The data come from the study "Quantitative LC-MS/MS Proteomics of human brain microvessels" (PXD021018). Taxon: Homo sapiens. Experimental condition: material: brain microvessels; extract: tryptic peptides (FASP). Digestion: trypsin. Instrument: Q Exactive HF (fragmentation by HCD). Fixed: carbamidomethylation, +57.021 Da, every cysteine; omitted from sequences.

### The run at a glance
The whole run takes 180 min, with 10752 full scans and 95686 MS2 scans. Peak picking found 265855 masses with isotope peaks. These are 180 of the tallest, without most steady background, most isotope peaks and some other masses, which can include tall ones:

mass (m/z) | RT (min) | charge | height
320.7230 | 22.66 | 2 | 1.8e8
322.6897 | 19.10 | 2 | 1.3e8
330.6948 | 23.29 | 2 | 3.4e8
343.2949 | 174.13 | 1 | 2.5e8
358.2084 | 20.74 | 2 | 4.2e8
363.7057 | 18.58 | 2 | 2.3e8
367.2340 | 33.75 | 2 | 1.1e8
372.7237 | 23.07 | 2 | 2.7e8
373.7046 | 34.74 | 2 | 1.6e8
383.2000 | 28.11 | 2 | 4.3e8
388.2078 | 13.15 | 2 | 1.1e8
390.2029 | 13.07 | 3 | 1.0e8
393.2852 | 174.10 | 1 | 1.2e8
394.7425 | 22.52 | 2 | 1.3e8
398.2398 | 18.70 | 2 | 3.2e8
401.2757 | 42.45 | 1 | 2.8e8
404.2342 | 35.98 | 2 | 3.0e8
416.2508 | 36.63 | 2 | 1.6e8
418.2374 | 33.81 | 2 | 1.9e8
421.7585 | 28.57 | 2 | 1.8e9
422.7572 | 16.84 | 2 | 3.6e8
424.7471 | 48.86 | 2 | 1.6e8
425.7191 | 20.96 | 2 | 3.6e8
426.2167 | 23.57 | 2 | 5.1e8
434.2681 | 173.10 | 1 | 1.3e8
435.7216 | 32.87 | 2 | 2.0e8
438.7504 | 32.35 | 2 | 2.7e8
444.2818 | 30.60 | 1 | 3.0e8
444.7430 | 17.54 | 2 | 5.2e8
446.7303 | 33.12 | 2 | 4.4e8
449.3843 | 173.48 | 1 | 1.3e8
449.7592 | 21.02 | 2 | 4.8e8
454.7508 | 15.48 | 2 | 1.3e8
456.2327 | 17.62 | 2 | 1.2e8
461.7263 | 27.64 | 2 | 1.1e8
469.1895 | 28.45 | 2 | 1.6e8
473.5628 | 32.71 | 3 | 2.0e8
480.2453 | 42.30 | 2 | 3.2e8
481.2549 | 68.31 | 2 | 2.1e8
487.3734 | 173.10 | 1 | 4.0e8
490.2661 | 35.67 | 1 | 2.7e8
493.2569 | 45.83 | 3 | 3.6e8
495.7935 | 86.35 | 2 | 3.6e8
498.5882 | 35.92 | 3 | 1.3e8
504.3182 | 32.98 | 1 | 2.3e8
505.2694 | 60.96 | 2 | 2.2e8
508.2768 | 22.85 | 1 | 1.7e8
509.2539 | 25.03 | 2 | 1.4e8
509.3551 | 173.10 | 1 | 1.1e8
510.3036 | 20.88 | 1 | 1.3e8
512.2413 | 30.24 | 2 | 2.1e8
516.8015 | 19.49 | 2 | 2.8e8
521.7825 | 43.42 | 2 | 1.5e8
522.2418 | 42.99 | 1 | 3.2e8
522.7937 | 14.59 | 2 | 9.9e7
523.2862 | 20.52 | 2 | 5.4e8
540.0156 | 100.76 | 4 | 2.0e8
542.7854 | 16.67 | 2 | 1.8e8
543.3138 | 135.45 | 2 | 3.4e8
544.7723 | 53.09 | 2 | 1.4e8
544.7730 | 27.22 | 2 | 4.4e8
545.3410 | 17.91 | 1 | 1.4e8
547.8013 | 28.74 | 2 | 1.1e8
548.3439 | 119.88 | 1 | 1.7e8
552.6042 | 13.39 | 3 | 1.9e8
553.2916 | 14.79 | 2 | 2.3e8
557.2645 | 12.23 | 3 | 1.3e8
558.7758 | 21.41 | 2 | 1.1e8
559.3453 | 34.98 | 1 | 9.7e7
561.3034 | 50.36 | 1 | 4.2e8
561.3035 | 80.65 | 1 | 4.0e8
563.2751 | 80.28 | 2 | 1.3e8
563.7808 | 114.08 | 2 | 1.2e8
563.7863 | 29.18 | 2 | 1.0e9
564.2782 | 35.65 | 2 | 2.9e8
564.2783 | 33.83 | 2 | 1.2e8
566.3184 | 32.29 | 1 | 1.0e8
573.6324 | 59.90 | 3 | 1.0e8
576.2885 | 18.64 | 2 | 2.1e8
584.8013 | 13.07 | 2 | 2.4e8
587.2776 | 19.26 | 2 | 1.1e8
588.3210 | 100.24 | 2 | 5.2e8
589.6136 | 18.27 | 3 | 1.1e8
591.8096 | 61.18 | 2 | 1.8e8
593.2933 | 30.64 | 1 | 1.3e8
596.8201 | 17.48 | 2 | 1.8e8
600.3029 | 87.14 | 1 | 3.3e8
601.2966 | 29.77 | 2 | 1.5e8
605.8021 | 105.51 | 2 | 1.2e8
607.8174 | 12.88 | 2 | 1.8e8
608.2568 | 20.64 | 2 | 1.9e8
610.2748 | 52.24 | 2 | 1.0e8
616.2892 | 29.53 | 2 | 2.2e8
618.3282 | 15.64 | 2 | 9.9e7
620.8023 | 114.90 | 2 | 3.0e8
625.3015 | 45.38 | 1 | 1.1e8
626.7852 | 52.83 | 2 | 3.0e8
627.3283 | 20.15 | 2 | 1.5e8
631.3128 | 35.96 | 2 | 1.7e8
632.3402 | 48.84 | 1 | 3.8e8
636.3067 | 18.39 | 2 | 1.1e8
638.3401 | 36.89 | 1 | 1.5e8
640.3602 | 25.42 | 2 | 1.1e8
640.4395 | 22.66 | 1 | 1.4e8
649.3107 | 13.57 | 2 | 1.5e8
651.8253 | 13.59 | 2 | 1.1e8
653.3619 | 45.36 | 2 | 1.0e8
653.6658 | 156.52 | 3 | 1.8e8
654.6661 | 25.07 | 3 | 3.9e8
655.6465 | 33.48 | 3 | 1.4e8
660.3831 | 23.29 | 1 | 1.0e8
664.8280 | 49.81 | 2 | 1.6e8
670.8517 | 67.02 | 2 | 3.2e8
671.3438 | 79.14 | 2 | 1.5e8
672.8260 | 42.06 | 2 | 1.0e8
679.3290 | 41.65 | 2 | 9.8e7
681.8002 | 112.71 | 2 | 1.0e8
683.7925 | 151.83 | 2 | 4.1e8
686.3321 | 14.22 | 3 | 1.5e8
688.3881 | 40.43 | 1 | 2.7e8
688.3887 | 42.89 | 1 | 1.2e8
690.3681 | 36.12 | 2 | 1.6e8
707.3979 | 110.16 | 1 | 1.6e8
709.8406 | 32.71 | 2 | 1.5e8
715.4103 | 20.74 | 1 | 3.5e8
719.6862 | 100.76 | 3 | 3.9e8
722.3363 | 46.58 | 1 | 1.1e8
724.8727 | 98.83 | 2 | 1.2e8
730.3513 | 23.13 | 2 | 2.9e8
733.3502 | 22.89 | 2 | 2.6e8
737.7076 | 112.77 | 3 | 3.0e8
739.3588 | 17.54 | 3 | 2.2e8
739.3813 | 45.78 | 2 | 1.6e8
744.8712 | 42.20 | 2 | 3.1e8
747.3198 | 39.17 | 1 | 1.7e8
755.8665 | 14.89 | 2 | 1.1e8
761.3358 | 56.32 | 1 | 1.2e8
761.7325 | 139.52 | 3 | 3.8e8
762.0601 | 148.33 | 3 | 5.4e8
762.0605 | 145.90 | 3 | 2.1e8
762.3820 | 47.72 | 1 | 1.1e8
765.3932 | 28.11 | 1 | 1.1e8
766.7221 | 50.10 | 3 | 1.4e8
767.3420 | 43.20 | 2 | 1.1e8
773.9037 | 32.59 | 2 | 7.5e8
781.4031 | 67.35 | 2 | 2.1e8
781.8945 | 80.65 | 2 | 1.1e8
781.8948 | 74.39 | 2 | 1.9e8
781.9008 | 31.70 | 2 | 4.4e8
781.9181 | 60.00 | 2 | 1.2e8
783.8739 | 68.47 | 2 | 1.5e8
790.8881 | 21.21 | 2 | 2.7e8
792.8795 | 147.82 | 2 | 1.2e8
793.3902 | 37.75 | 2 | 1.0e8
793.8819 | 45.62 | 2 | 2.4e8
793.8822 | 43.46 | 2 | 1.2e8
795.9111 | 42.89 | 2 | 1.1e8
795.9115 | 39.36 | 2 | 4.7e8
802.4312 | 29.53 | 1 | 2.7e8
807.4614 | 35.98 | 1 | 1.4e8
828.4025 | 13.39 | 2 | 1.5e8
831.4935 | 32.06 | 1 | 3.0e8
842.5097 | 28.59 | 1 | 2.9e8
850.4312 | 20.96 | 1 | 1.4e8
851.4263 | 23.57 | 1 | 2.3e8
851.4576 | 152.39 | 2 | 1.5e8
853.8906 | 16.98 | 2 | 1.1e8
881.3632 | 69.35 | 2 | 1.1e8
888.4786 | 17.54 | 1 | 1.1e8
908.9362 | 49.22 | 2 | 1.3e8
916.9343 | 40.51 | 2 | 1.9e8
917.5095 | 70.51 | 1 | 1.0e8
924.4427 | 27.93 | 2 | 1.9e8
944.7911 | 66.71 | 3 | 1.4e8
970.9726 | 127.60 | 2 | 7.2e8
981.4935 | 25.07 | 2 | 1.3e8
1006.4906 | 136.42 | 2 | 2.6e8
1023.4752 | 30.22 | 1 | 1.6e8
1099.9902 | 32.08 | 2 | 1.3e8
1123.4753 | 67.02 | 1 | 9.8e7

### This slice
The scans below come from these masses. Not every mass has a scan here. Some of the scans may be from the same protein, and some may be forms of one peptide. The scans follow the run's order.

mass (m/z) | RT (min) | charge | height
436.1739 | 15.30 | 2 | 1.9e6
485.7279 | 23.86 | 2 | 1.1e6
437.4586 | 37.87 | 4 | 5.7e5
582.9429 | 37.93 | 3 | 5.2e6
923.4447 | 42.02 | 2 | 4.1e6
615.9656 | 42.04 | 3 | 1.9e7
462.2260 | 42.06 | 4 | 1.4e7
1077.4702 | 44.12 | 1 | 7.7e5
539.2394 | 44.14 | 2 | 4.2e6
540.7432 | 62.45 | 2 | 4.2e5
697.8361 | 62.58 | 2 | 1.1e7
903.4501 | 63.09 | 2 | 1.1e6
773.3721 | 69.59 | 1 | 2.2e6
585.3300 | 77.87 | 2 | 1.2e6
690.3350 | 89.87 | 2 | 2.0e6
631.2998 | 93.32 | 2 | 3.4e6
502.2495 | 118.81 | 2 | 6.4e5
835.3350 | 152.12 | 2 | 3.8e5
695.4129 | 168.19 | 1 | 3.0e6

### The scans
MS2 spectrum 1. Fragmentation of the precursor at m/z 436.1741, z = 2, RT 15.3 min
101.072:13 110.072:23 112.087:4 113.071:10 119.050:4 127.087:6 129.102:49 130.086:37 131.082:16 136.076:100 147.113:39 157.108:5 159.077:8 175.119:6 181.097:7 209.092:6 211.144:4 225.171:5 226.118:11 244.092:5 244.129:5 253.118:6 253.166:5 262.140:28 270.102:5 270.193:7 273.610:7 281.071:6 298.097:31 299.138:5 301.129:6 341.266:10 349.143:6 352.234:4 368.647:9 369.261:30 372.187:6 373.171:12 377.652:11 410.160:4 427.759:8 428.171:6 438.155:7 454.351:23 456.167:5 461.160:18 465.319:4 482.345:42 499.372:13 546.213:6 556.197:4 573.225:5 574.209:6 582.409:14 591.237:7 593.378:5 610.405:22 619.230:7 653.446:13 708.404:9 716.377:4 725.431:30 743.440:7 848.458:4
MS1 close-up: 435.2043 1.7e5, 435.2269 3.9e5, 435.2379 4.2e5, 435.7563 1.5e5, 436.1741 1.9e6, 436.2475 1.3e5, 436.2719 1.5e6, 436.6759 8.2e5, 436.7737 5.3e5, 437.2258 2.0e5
Assignments: -
Candidate sequences: no reliable match

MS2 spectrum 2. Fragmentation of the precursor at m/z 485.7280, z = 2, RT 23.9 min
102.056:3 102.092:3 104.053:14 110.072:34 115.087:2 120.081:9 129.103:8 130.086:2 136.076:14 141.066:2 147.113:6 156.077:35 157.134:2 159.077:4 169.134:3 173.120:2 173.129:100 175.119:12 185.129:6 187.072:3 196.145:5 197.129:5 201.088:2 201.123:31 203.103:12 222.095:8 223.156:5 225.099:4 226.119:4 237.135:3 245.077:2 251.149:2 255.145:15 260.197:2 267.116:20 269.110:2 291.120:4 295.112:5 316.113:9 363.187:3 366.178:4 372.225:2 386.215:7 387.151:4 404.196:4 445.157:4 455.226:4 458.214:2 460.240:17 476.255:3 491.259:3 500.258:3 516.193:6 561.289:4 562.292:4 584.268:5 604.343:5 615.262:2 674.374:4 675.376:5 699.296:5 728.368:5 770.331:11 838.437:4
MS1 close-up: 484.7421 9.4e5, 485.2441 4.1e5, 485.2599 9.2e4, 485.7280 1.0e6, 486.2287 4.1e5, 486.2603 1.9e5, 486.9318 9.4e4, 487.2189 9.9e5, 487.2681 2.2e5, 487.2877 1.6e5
Assignments: 173.13 (a_2); 156.08 (y_1); 110.07 (H immonium); 201.12 (b_2); 255.15 (y_2); 770.33 (y_7); 316.11 (int(ADE)); 185.13 (int(LA)); 584.27 (y_5); 699.30 (y_6); 445.16 (int(DEAE)); 455.23 (y_4); 387.15 (int(ADEA)); 159.08 (int(AD-CO)); 366.18 (y_3-H2O); 187.07 (int(AD)); 102.06 (E immonium); 237.14 (y_2-H2O); 245.08 (int(DE)); 201.09 (int(EA)); 157.13 (int(LA-CO))
Candidate sequences: {"SLADEAEVH": "almost certain"}
Source protein: Growth arrest-specific protein 7 (GAS7, O60861)

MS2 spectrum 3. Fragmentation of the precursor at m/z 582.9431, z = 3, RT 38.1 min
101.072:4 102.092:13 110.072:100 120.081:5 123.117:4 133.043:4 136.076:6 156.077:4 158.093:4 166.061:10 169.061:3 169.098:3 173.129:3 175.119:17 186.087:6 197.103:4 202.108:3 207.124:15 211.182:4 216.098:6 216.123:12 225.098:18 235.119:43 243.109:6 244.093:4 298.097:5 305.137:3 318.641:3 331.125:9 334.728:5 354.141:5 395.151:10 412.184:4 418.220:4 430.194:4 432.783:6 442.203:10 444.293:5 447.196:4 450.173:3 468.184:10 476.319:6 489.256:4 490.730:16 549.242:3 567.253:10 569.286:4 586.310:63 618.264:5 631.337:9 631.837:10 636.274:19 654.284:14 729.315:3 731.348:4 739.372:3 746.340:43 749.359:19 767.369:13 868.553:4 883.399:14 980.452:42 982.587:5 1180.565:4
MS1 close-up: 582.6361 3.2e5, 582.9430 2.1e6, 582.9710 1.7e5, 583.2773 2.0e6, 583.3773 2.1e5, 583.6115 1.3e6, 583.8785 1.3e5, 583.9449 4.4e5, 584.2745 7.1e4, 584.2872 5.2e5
Assignments: 110.07 (H immonium); 586.31 (y_5); 235.12 (int(PH)); 746.34 (y_6); 980.45 (y_8); 636.27 (b_6-H2O); 749.36 (b_7-H2O); 225.10 (b_2); 175.12 (y_1); 490.73 (y_8 2+); 207.12 (int(PH-CO)); 654.28 (b_6); 883.40 (y_7); 767.37 (b_7); 468.18 (b_4); 567.25 (b_5); 442.20 (y_7 2+); 395.15 (int(PHC)); 331.13 (int(SQD)); 216.10 (int(SQ)); 298.10 (int(HC)); 133.04 (C(cam) immonium); 418.22 (y_3); 244.09 (int(QD)); 569.29 (y_5-NH3); 430.19 (int(SQDV)); 1180.57 (y_10); 197.10 (a_2); 101.07 (Q immonium); 158.09 (y_1-NH3); 489.26 (y_4); 549.24 (b_5-H2O); 450.17 (b_4-H2O); 729.32 (y_6-NH3); 739.37 (a_7); 169.10 (int(PA)); 318.64 (b_6-H2O 2+)
Candidate sequences: {"HSQDVSIPHCPAGWR": "almost certain"}
Source protein: Collagen alpha-2(IV) chain (COL4A2, P08572)

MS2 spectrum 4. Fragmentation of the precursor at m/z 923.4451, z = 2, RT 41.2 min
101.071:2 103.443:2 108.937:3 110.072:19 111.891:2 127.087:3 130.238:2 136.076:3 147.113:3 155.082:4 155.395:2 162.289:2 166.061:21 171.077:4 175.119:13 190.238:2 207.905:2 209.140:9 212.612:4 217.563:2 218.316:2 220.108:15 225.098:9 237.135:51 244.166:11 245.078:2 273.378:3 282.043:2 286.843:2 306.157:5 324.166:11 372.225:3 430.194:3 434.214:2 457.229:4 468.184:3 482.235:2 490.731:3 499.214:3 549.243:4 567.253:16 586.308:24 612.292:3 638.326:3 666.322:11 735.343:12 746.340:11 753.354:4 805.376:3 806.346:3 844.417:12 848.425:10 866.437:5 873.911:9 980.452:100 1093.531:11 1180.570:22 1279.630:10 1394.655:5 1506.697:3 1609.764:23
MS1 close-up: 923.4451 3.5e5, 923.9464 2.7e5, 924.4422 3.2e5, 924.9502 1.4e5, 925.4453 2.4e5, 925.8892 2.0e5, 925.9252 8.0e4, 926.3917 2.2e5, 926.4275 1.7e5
Relative to scan 3, the neutral mass is about 99.07 Da heavier. Shared peaks include scan 3's y_1, y_5, y_6, y_8, y_8 2+ and y_10. Moved by the same mass: that scan's b_2 to 324.17 (b_3 here), b_4 to 567.25 (b_5 here), b_5 to 666.32 (b_6 here), b_6 to 753.35 (b_7 here), b_7 to 866.44 (b_8 here).
Assignments: 980.45 (y_8); 237.14 (b_2); 586.31 (y_5); 1609.76 (y_14); 1180.57 (y_10); 110.07 (H immonium); 567.25 (b_5); 175.12 (y_1); 735.34 (b_7-H2O); 746.34 (y_6); 666.32 (b_6); 324.17 (b_3); 1093.53 (y_9); 848.43 (b_8-H2O); 1279.63 (y_11); 225.10 (int(HS)); 873.91 (y_15 2+); 209.14 (a_2); 866.44 (b_8); 1394.66 (y_12); 306.16 (b_3-H2O); 549.24 (b_5-H2O); 753.35 (b_7); 468.18 (int(HSQD)); 805.38 (y_14 2+); 638.33 (a_6); 490.73 (y_8 2+); 430.19 (int(SQDV)); 434.21 (b_4-H2O); 101.07 (Q immonium)
Candidate sequences: {"VHSQDVSIPHCPAGWR": "almost certain"}
Source protein: Collagen alpha-2(IV) chain (COL4A2, P08572)

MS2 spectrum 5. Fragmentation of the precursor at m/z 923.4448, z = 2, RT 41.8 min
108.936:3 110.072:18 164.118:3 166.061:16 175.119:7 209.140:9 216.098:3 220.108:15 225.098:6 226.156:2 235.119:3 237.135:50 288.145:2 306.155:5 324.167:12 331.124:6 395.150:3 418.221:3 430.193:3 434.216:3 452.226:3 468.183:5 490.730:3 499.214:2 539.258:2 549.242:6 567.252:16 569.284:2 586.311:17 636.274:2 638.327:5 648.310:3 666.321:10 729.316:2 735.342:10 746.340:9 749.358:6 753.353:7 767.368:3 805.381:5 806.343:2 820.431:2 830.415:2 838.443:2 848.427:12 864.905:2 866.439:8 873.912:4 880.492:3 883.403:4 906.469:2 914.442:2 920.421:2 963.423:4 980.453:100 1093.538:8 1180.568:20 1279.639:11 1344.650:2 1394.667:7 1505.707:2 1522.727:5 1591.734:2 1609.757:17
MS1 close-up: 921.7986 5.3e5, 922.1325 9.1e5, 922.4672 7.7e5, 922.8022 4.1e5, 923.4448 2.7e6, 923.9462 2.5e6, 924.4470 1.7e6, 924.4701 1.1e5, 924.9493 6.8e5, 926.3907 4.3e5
The same precursor as scan 4. Shared peaks include scan 4's y_8 2+, y_9, y_10, y_11, y_12, y_14, y_14 2+ and y_15 2+.
Assignments: 980.45 (y_8); 237.14 (b_2); 1180.57 (y_10); 110.07 (H immonium); 586.31 (y_5); 1609.76 (y_14); 567.25 (b_5); 848.43 (b_8-H2O); 324.17 (b_3); 1279.64 (y_11); 735.34 (b_7-H2O); 666.32 (b_6); 746.34 (y_6); 209.14 (a_2); 1093.54 (y_9); 866.44 (b_8); 753.35 (b_7); 1394.67 (y_12); 175.12 (y_1); 331.12 (int(SQD)); 225.10 (int(HS)); 549.24 (b_5-H2O); 306.16 (b_3-H2O); 1522.73 (y_13); 805.38 (y_14 2+); 468.18 (int(HSQD)); 638.33 (a_6); 873.91 (y_15 2+); 963.42 (y_8-NH3); 883.40 (y_7); 395.15 (int(PHC)); 235.12 (int(PH)); 648.31 (b_6-H2O); 430.19 (int(SQDV)); 452.23 (b_4); 490.73 (y_8 2+); 216.10 (int(SQ)); 418.22 (y_3); 434.22 (b_4-H2O); 838.44 (a_8); 914.44 (precursor-H2O 2+); 569.28 (y_5-NH3); 729.32 (y_6-NH3); 1591.73 (y_14-H2O); 864.91 (y_15-H2O 2+); 539.26 (a_5); 1505.71 (y_13-NH3)
Candidate sequences: {"VHSQDVSIPHCPAGWR": "almost certain"}
Source protein: Collagen alpha-2(IV) chain (COL4A2, P08572)

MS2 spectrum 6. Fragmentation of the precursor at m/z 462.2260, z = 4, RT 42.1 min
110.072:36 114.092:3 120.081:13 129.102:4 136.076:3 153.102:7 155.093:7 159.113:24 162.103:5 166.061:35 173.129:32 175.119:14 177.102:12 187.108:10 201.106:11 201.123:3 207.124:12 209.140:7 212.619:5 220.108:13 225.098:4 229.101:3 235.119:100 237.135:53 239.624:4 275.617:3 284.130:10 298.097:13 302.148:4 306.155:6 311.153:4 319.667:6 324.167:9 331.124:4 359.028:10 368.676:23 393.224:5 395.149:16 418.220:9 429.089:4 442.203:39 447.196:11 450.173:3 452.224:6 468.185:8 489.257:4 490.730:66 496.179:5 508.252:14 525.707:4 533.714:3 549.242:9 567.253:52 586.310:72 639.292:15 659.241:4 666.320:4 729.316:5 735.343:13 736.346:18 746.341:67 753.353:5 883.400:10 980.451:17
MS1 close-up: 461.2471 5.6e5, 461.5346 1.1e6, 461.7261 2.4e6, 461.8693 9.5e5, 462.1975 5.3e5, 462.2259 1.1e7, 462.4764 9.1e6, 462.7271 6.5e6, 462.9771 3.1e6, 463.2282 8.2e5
The same neutral mass as scan 5, at another charge and at about the same time. The peaks in common include scan 5's b_7, y_1, y_3, y_5, y_6, y_7, y_8 and y_8 2+.
Assignments: 235.12 (int(PH)); 586.31 (y_5); 746.34 (y_6); 490.73 (y_8 2+); 237.14 (b_2); 567.25 (b_5); 442.20 (y_7 2+); 110.07 (H immonium); 173.13 (int(SI-CO)); 159.11 (int(VS-CO)); 980.45 (y_8); 395.15 (int(PHC)); 175.12 (y_1); 735.34 (b_7-H2O); 298.10 (int(HC)); 207.12 (int(PH-CO)); 284.13 (b_5 2+); 883.40 (y_7); 187.11 (int(VS)); 324.17 (b_3); 418.22 (y_3); 549.24 (b_5-H2O); 468.19 (int(HSQD)); 209.14 (a_2); 452.22 (b_4); 306.16 (b_3-H2O); 753.35 (b_7); 729.32 (y_6-NH3); 489.26 (y_4); 666.32 (b_6); 225.10 (int(HS)); 331.12 (int(SQD)); 201.12 (int(SI)); 275.62 (b_5-NH3 2+)
Candidate sequences: {"VHSQDVSIPHCPAGWR": "almost certain"}
Source protein: Collagen alpha-2(IV) chain (COL4A2, P08572)

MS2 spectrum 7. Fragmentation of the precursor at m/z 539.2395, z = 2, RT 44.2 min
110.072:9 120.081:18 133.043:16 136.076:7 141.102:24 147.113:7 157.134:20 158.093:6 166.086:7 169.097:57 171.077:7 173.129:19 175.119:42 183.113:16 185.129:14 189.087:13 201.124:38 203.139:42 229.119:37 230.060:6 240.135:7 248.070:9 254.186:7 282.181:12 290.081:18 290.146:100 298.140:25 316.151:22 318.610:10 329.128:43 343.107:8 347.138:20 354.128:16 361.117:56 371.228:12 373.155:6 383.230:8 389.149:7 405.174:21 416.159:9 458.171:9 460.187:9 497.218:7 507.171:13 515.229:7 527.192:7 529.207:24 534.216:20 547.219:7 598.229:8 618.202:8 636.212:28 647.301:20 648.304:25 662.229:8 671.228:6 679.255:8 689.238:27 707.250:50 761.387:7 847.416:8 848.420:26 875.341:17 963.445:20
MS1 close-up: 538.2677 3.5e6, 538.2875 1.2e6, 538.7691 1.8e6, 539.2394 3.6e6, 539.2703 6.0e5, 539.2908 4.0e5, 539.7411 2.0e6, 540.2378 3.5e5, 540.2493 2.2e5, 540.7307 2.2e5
Assignments: 361.12 (int(CEA)); 707.25 (b_6); 329.13 (b_3-H2O); 203.14 (y_2); 636.21 (b_5); 689.24 (b_6-H2O); 298.14 (int(EAP)); 347.14 (b_3); 875.34 (b_8); 133.04 (a_1); 185.13 (y_2-H2O); 507.17 (b_4); 371.23 (y_4); 282.18 (int(PAI)); 458.17 (int(CEAP)); 248.07 (b_2); 460.19 (int(VCEA)); 343.11 (int(CEA-H2O)); 618.20 (b_5-H2O); 679.26 (a_6); 240.14 (int(APA)); 389.15 (int(VCE)); 230.06 (b_2-H2O)
Candidate sequences: {"CSVCEAPAIA": "almost certain"}
Source protein: Collagen alpha-2(IV) chain (COL4A2, P08572)

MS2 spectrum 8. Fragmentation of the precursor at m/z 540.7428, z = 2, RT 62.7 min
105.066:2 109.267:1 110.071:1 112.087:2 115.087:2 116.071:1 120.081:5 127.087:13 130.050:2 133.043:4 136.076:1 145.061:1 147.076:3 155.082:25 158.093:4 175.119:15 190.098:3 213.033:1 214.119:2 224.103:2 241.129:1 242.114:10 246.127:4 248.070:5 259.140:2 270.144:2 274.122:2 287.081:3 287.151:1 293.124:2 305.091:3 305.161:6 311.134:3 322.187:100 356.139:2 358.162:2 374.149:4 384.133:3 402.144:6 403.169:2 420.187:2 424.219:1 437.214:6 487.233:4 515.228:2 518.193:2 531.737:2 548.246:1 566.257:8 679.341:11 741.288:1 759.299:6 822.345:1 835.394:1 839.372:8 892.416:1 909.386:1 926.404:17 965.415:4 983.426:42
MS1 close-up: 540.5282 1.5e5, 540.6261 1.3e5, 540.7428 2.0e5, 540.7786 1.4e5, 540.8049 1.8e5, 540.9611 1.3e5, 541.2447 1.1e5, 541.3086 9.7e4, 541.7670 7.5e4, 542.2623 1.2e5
Assignments: 322.19 (y_2); 983.43 (y_8); 155.08 (b_2); 926.40 (y_7); 175.12 (y_1); 127.09 (a_2); 679.34 (y_5); 242.11 (b_3); 839.37 (y_6); 566.26 (y_4); 305.16 (y_2-NH3); 437.21 (y_3); 402.14 (b_4); 759.30 (b_7); 120.08 (F immonium); 248.07 (int(SC)); 158.09 (y_1-NH3); 246.13 (int(CL-CO)); 487.23 (a_5); 133.04 (C(cam) immonium); 374.15 (a_4); 965.42 (y_8-H2O); 287.08 (int(GSC-H2O)); 384.13 (b_4-H2O); 305.09 (int(GSC)); 224.10 (b_3-H2O); 274.12 (int(CL)); 214.12 (a_3); 112.09 (R-NH3 immonium); 420.19 (y_6 2+); 358.16 (int(LED)); 531.74 (precursor-H2O 2+); 518.19 (int(CLED)); 515.23 (b_5); 741.29 (b_7-H2O); 145.06 (int(GS)); 909.39 (y_7-NH3); 822.35 (y_6-NH3); 548.25 (y_4-H2O)
Candidate sequences: {"PGSCLEDFR": "almost certain"}
Source protein: Collagen alpha-2(IV) chain (COL4A2, P08572) (or a close relative)

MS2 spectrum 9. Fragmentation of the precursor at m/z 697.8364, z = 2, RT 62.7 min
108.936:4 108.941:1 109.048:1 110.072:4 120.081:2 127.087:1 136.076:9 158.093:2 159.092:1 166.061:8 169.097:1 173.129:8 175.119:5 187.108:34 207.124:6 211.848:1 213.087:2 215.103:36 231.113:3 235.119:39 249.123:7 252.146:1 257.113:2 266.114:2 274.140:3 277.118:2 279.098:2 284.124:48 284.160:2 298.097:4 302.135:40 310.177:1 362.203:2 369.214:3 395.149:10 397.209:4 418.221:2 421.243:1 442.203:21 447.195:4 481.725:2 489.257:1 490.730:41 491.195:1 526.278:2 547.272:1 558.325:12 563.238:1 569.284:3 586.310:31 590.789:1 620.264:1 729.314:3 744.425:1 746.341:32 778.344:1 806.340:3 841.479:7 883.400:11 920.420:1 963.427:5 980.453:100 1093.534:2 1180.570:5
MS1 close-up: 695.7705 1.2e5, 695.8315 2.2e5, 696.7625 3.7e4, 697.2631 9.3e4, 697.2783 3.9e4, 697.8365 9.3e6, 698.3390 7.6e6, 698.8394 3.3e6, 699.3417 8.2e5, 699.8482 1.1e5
Relative to scan 3, this peptide measures about 352.15 Da lighter. The peaks in common include scan 3's y_4, y_5, y_6, y_7, y_7 2+, y_8, y_8 2+ and y_10. Shifted by that mass: scan 3's b_5 to 215.10 (b_2 here), b_6 to 302.14 (b_3 here).
Assignments: 980.45 (y_8); 284.12 (b_3-H2O); 490.73 (y_8 2+); 302.14 (b_3); 235.12 (int(PH)); 215.10 (b_2); 187.11 (a_2); 746.34 (y_6); 586.31 (y_5); 442.20 (y_7 2+); 883.40 (y_7); 395.15 (int(PHC)); 207.12 (int(PH-CO)); 175.12 (y_1); 1180.57 (y_10); 963.43 (y_8-NH3); 397.21 (b_4-H2O); 298.10 (int(HC)); 110.07 (H immonium); 569.28 (y_5-NH3); 274.14 (a_3); 729.31 (y_6-NH3); 418.22 (y_3); 1093.53 (y_9); 158.09 (y_1-NH3); 159.09 (W immonium); 547.27 (y_9 2+); 620.26 (int(PHCPAG)); 590.79 (y_10 2+); 489.26 (y_4); 169.10 (int(PA)); 563.24 (int(PHCPA))
Candidate sequences: {"DVSIPHCPAGWR": "almost certain"}
Source protein: Collagen alpha-2(IV) chain (COL4A2, P08572)

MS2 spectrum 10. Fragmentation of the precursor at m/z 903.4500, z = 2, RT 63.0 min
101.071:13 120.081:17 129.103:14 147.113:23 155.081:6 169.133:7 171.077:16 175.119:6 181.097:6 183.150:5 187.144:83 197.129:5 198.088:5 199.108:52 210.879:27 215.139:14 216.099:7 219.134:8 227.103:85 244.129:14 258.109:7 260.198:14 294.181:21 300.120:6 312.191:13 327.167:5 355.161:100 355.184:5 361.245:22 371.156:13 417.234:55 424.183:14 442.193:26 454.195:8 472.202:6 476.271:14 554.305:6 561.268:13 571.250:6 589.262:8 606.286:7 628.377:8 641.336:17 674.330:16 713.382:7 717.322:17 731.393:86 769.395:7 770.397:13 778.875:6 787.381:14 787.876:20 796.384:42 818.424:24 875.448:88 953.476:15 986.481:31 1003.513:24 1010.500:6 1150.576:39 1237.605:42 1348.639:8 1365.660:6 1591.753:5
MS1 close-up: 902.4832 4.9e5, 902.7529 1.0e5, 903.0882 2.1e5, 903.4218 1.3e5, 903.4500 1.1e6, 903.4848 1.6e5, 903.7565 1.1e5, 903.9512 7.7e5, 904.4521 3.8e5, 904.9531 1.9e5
Assignments: 355.16 (int(PEQ)); 875.45 (y_9); 731.39 (y_7); 227.10 (int(PE)); 187.14 (a_2); 199.11 (int(PE-CO)); 1237.61 (y_12); 796.38 (y_15 2+); 1150.58 (y_11); 986.48 (y_10-NH3); 442.19 (int(PEQS)); 1003.51 (y_10); 818.42 (y_8); 147.11 (y_1); 361.25 (y_3); 294.18 (b_3-H2O); 787.88 (y_15-NH3 2+); 717.32 (int(PEQSFQ)); 120.08 (F immonium); 674.33 (y_13-H2O 2+); 215.14 (b_2); 476.27 (y_4); 129.10 (y_1-H2O); 787.38 (y_15-H2O 2+); 260.20 (y_2); 101.07 (Q immonium); 371.16 (int(PSAD)); 312.19 (b_3); 589.26 (int(PEQSF)); 1348.64 (y_13-NH3); 713.38 (y_7-H2O); 216.10 (int(QS)); 258.11 (int(EQ)); 1365.66 (y_13); 472.20 (int(PSADT)); 1591.75 (y_15); 197.13 (b_2-H2O); 198.09 (int(QS-H2O))
Candidate sequences: {"TIPEQSFQGSPSADTLK": "almost certain"}
Source protein: Collagen alpha-2(IV) chain (COL4A2, P08572)

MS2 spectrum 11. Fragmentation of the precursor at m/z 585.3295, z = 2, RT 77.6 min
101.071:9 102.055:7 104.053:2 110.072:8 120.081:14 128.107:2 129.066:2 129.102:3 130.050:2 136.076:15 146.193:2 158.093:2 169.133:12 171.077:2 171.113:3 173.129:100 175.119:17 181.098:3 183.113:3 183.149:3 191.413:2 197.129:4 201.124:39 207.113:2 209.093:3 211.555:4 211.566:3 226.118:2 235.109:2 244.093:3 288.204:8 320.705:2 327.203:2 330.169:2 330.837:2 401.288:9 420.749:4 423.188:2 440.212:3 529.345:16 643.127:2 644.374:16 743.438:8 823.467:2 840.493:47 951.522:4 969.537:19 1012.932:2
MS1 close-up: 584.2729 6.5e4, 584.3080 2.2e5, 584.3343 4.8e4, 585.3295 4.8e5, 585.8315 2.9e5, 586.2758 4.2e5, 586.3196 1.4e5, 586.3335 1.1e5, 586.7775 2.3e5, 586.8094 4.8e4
Assignments: 173.13 (a_2); 840.49 (y_7); 201.12 (b_2); 969.54 (y_8); 175.12 (y_1); 529.35 (y_4); 644.37 (y_5); 169.13 (int(PV-CO)); 101.07 (Q immonium); 401.29 (y_3); 743.44 (y_6); 288.20 (y_2); 102.06 (E immonium); 420.75 (y_7 2+); 951.52 (y_8-H2O); 197.13 (int(PV)); 244.09 (int(DQ)); 440.21 (int(PVDQ)); 183.11 (b_2-H2O); 823.47 (y_7-NH3); 330.17 (b_3); 158.09 (y_1-NH3)
Candidate sequences: {"TVEPVDQLLR": "almost certain"}
Source protein: Growth arrest-specific protein 7 (GAS7, O60861)

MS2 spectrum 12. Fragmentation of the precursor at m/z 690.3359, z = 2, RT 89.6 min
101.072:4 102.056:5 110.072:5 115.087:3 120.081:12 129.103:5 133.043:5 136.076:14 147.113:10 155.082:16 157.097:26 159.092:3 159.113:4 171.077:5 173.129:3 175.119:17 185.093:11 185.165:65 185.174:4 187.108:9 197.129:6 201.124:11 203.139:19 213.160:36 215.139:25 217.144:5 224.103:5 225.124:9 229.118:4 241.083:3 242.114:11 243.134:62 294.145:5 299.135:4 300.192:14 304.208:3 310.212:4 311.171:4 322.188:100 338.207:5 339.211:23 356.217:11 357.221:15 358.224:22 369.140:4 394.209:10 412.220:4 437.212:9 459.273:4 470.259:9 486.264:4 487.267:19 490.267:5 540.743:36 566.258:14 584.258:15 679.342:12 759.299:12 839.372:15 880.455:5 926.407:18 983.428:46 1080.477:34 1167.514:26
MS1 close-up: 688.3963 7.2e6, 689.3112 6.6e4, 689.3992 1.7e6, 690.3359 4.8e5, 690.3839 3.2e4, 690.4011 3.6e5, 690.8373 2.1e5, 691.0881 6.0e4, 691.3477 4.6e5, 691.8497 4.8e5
Relative to scan 8, this peptide measures about 299.19 Da heavier. Recurring here: that scan's y_1, y_2, y_3, y_4, y_5, y_6, y_7 and y_8.
Assignments: 322.19 (y_2); 185.17 (a_2); 243.13 (int(LE)); 983.43 (y_8); 540.74 (y_9 2+); 213.16 (b_2); 1080.48 (y_9); 157.10 (int(SP-CO)); 1167.51 (y_10); 215.14 (int(LE-CO)); 926.41 (y_7); 175.12 (y_1); 155.08 (int(PG)); 584.26 (y_10 2+); 839.37 (y_6); 300.19 (b_3); 566.26 (y_4); 679.34 (y_5); 120.08 (F immonium); 242.11 (int(SPG)); 185.09 (int(SP)); 225.12 (int(LE-H2O)); 187.11 (int(VS)); 437.21 (y_3); 102.06 (E immonium); 224.10 (int(SPG-H2O)); 133.04 (C(cam) immonium); 159.11 (int(VS-CO))
Candidate sequences: {"LVSPGSCLEDFR": "almost certain"}
Source protein: Collagen alpha-2(IV) chain (COL4A2, P08572) (or a close relative)

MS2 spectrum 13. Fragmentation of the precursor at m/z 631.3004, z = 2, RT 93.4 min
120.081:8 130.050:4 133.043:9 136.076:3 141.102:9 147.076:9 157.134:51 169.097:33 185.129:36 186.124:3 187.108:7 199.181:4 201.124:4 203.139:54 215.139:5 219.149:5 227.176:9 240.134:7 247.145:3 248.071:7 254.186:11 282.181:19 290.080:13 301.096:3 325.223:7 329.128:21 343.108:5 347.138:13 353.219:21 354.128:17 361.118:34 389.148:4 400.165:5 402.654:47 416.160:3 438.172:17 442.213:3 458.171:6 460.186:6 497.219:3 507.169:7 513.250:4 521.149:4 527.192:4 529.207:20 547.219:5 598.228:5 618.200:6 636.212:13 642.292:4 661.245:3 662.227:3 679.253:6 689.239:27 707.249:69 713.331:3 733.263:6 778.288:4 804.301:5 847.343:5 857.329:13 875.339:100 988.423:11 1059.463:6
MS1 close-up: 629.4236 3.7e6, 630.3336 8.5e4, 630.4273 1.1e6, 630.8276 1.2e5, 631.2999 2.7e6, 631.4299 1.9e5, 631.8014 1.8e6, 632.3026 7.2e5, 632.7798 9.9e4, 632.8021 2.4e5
Compared with scan 7, this peptide measures about 184.12 Da heavier. The peaks in common include scan 7's b_2, b_3, b_4, b_5, b_6, b_8 and y_2.
Assignments: 875.34 (b_8); 707.25 (b_6); 203.14 (y_2); 185.13 (y_2-H2O); 361.12 (int(CEA)); 169.10 (int(AP)); 689.24 (b_6-H2O); 353.22 (int(APAI)); 329.13 (b_3-H2O); 282.18 (int(PAI)); 636.21 (b_5); 347.14 (b_3); 857.33 (b_8-H2O); 290.08 (int(CE)); 988.42 (b_9); 133.04 (a_1); 141.10 (int(AP-CO)); 507.17 (b_4); 240.13 (int(APA)); 187.11 (int(SV)); 248.07 (b_2); 458.17 (int(CEAP)); 1059.46 (b_10); 460.19 (int(VCEA)); 679.25 (a_6); 618.20 (b_5-H2O); 847.34 (a_8); 804.30 (b_7); 343.11 (int(CEA-H2O)); 389.15 (int(VCE))
Candidate sequences: {"CSVCEAPAIAIA": "almost certain"}
Source protein: Collagen alpha-2(IV) chain (COL4A2, P08572)

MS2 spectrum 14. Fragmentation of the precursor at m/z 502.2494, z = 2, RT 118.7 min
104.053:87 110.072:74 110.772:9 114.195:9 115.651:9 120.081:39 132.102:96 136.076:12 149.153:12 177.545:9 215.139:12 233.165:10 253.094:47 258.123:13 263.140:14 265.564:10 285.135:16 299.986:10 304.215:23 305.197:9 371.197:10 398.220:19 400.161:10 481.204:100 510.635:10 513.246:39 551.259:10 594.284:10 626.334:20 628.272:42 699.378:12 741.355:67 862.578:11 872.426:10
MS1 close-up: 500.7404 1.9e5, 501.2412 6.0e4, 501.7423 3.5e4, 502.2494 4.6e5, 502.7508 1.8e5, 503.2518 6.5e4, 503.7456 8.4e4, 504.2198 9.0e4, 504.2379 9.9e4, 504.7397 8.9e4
Assignments: 481.20 (int(HDLD)); 132.10 (y_1); 104.05 (M immonium); 110.07 (H immonium); 741.36 (b_6); 253.09 (int(HD)); 120.08 (F immonium); 513.25 (b_4); 626.33 (b_5); 398.22 (b_3); 285.14 (int(FH)); 263.14 (y_2); 233.17 (a_2); 400.16 (int(FHD))
Candidate sequences: {"IFHDLDML": "almost certain"}
Source protein: Serine beta-lactamase-like protein LACTB, mitochondrial (LACTB, P83111)

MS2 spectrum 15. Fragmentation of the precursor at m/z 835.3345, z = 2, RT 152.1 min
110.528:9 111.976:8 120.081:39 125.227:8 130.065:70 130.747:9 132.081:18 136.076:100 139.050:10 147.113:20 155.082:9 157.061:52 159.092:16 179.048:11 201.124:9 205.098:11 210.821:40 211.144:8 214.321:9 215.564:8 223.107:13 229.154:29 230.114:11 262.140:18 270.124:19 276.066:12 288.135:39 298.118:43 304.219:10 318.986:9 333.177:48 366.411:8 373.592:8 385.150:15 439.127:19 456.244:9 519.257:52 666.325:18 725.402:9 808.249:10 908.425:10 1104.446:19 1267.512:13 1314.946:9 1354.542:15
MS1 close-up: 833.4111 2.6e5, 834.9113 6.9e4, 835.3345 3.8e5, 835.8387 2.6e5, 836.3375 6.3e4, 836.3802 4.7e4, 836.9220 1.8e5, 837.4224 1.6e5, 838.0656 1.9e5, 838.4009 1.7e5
Assignments: 136.08 (Y immonium); 519.26 (y_4); 333.18 (y_3); 298.12 (b_2-H2O); 120.08 (F immonium); 288.14 (a_2); 147.11 (y_1); 1104.45 (y_8); 439.13 (int(YCD)); 262.14 (y_2); 666.33 (y_5); 159.09 (W immonium); 385.15 (b_3-H2O); 1354.54 (y_10); 1267.51 (y_9); 276.07 (int(CD))
Candidate sequences: {"EWSYCDYFWADK": "almost certain"}
Source protein: Growth arrest-specific protein 7 (GAS7, O60861)

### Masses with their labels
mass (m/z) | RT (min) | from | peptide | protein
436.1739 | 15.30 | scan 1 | no label | -
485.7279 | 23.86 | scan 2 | SLADEAEVH | GAS7
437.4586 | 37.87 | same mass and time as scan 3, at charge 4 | HSQDVSIPHCPAGWR | COL4A2
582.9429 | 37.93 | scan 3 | HSQDVSIPHCPAGWR | COL4A2
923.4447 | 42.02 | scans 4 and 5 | VHSQDVSIPHCPAGWR | COL4A2
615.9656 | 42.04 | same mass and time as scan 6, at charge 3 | VHSQDVSIPHCPAGWR | COL4A2
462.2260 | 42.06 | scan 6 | VHSQDVSIPHCPAGWR | COL4A2
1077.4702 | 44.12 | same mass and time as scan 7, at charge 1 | CSVCEAPAIA | COL4A2
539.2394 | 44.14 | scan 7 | CSVCEAPAIA | COL4A2
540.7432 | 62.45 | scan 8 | PGSCLEDFR | COL4A2 (or a close relative)
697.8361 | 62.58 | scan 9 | DVSIPHCPAGWR | COL4A2
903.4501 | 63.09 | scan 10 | TIPEQSFQGSPSADTLK | COL4A2
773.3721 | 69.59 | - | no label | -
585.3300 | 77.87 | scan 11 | TVEPVDQLLR | GAS7
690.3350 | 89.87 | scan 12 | LVSPGSCLEDFR | COL4A2 (or a close relative)
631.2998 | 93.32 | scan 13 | CSVCEAPAIAIA | COL4A2
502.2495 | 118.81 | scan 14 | IFHDLDML | LACTB
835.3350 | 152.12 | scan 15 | EWSYCDYFWADK | GAS7
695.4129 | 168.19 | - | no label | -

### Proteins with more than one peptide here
- Scans 2, 11 and 15: 3 peptides of Growth arrest-specific protein 7 (GAS7, O60861). These scans cover residues 197-208, 281-289 and 440-449 of its 476 residues.
- Scans 3, 4, 5, 6, 7, 8, 9, 10, 12 and 13: 8 peptides of Collagen alpha-2(IV) chain (COL4A2, P08572). These scans cover residues 1590-1617, 1640-1651 and 1678-1694 of its 1712 residues. 2 of the peptides could also come from a close relative.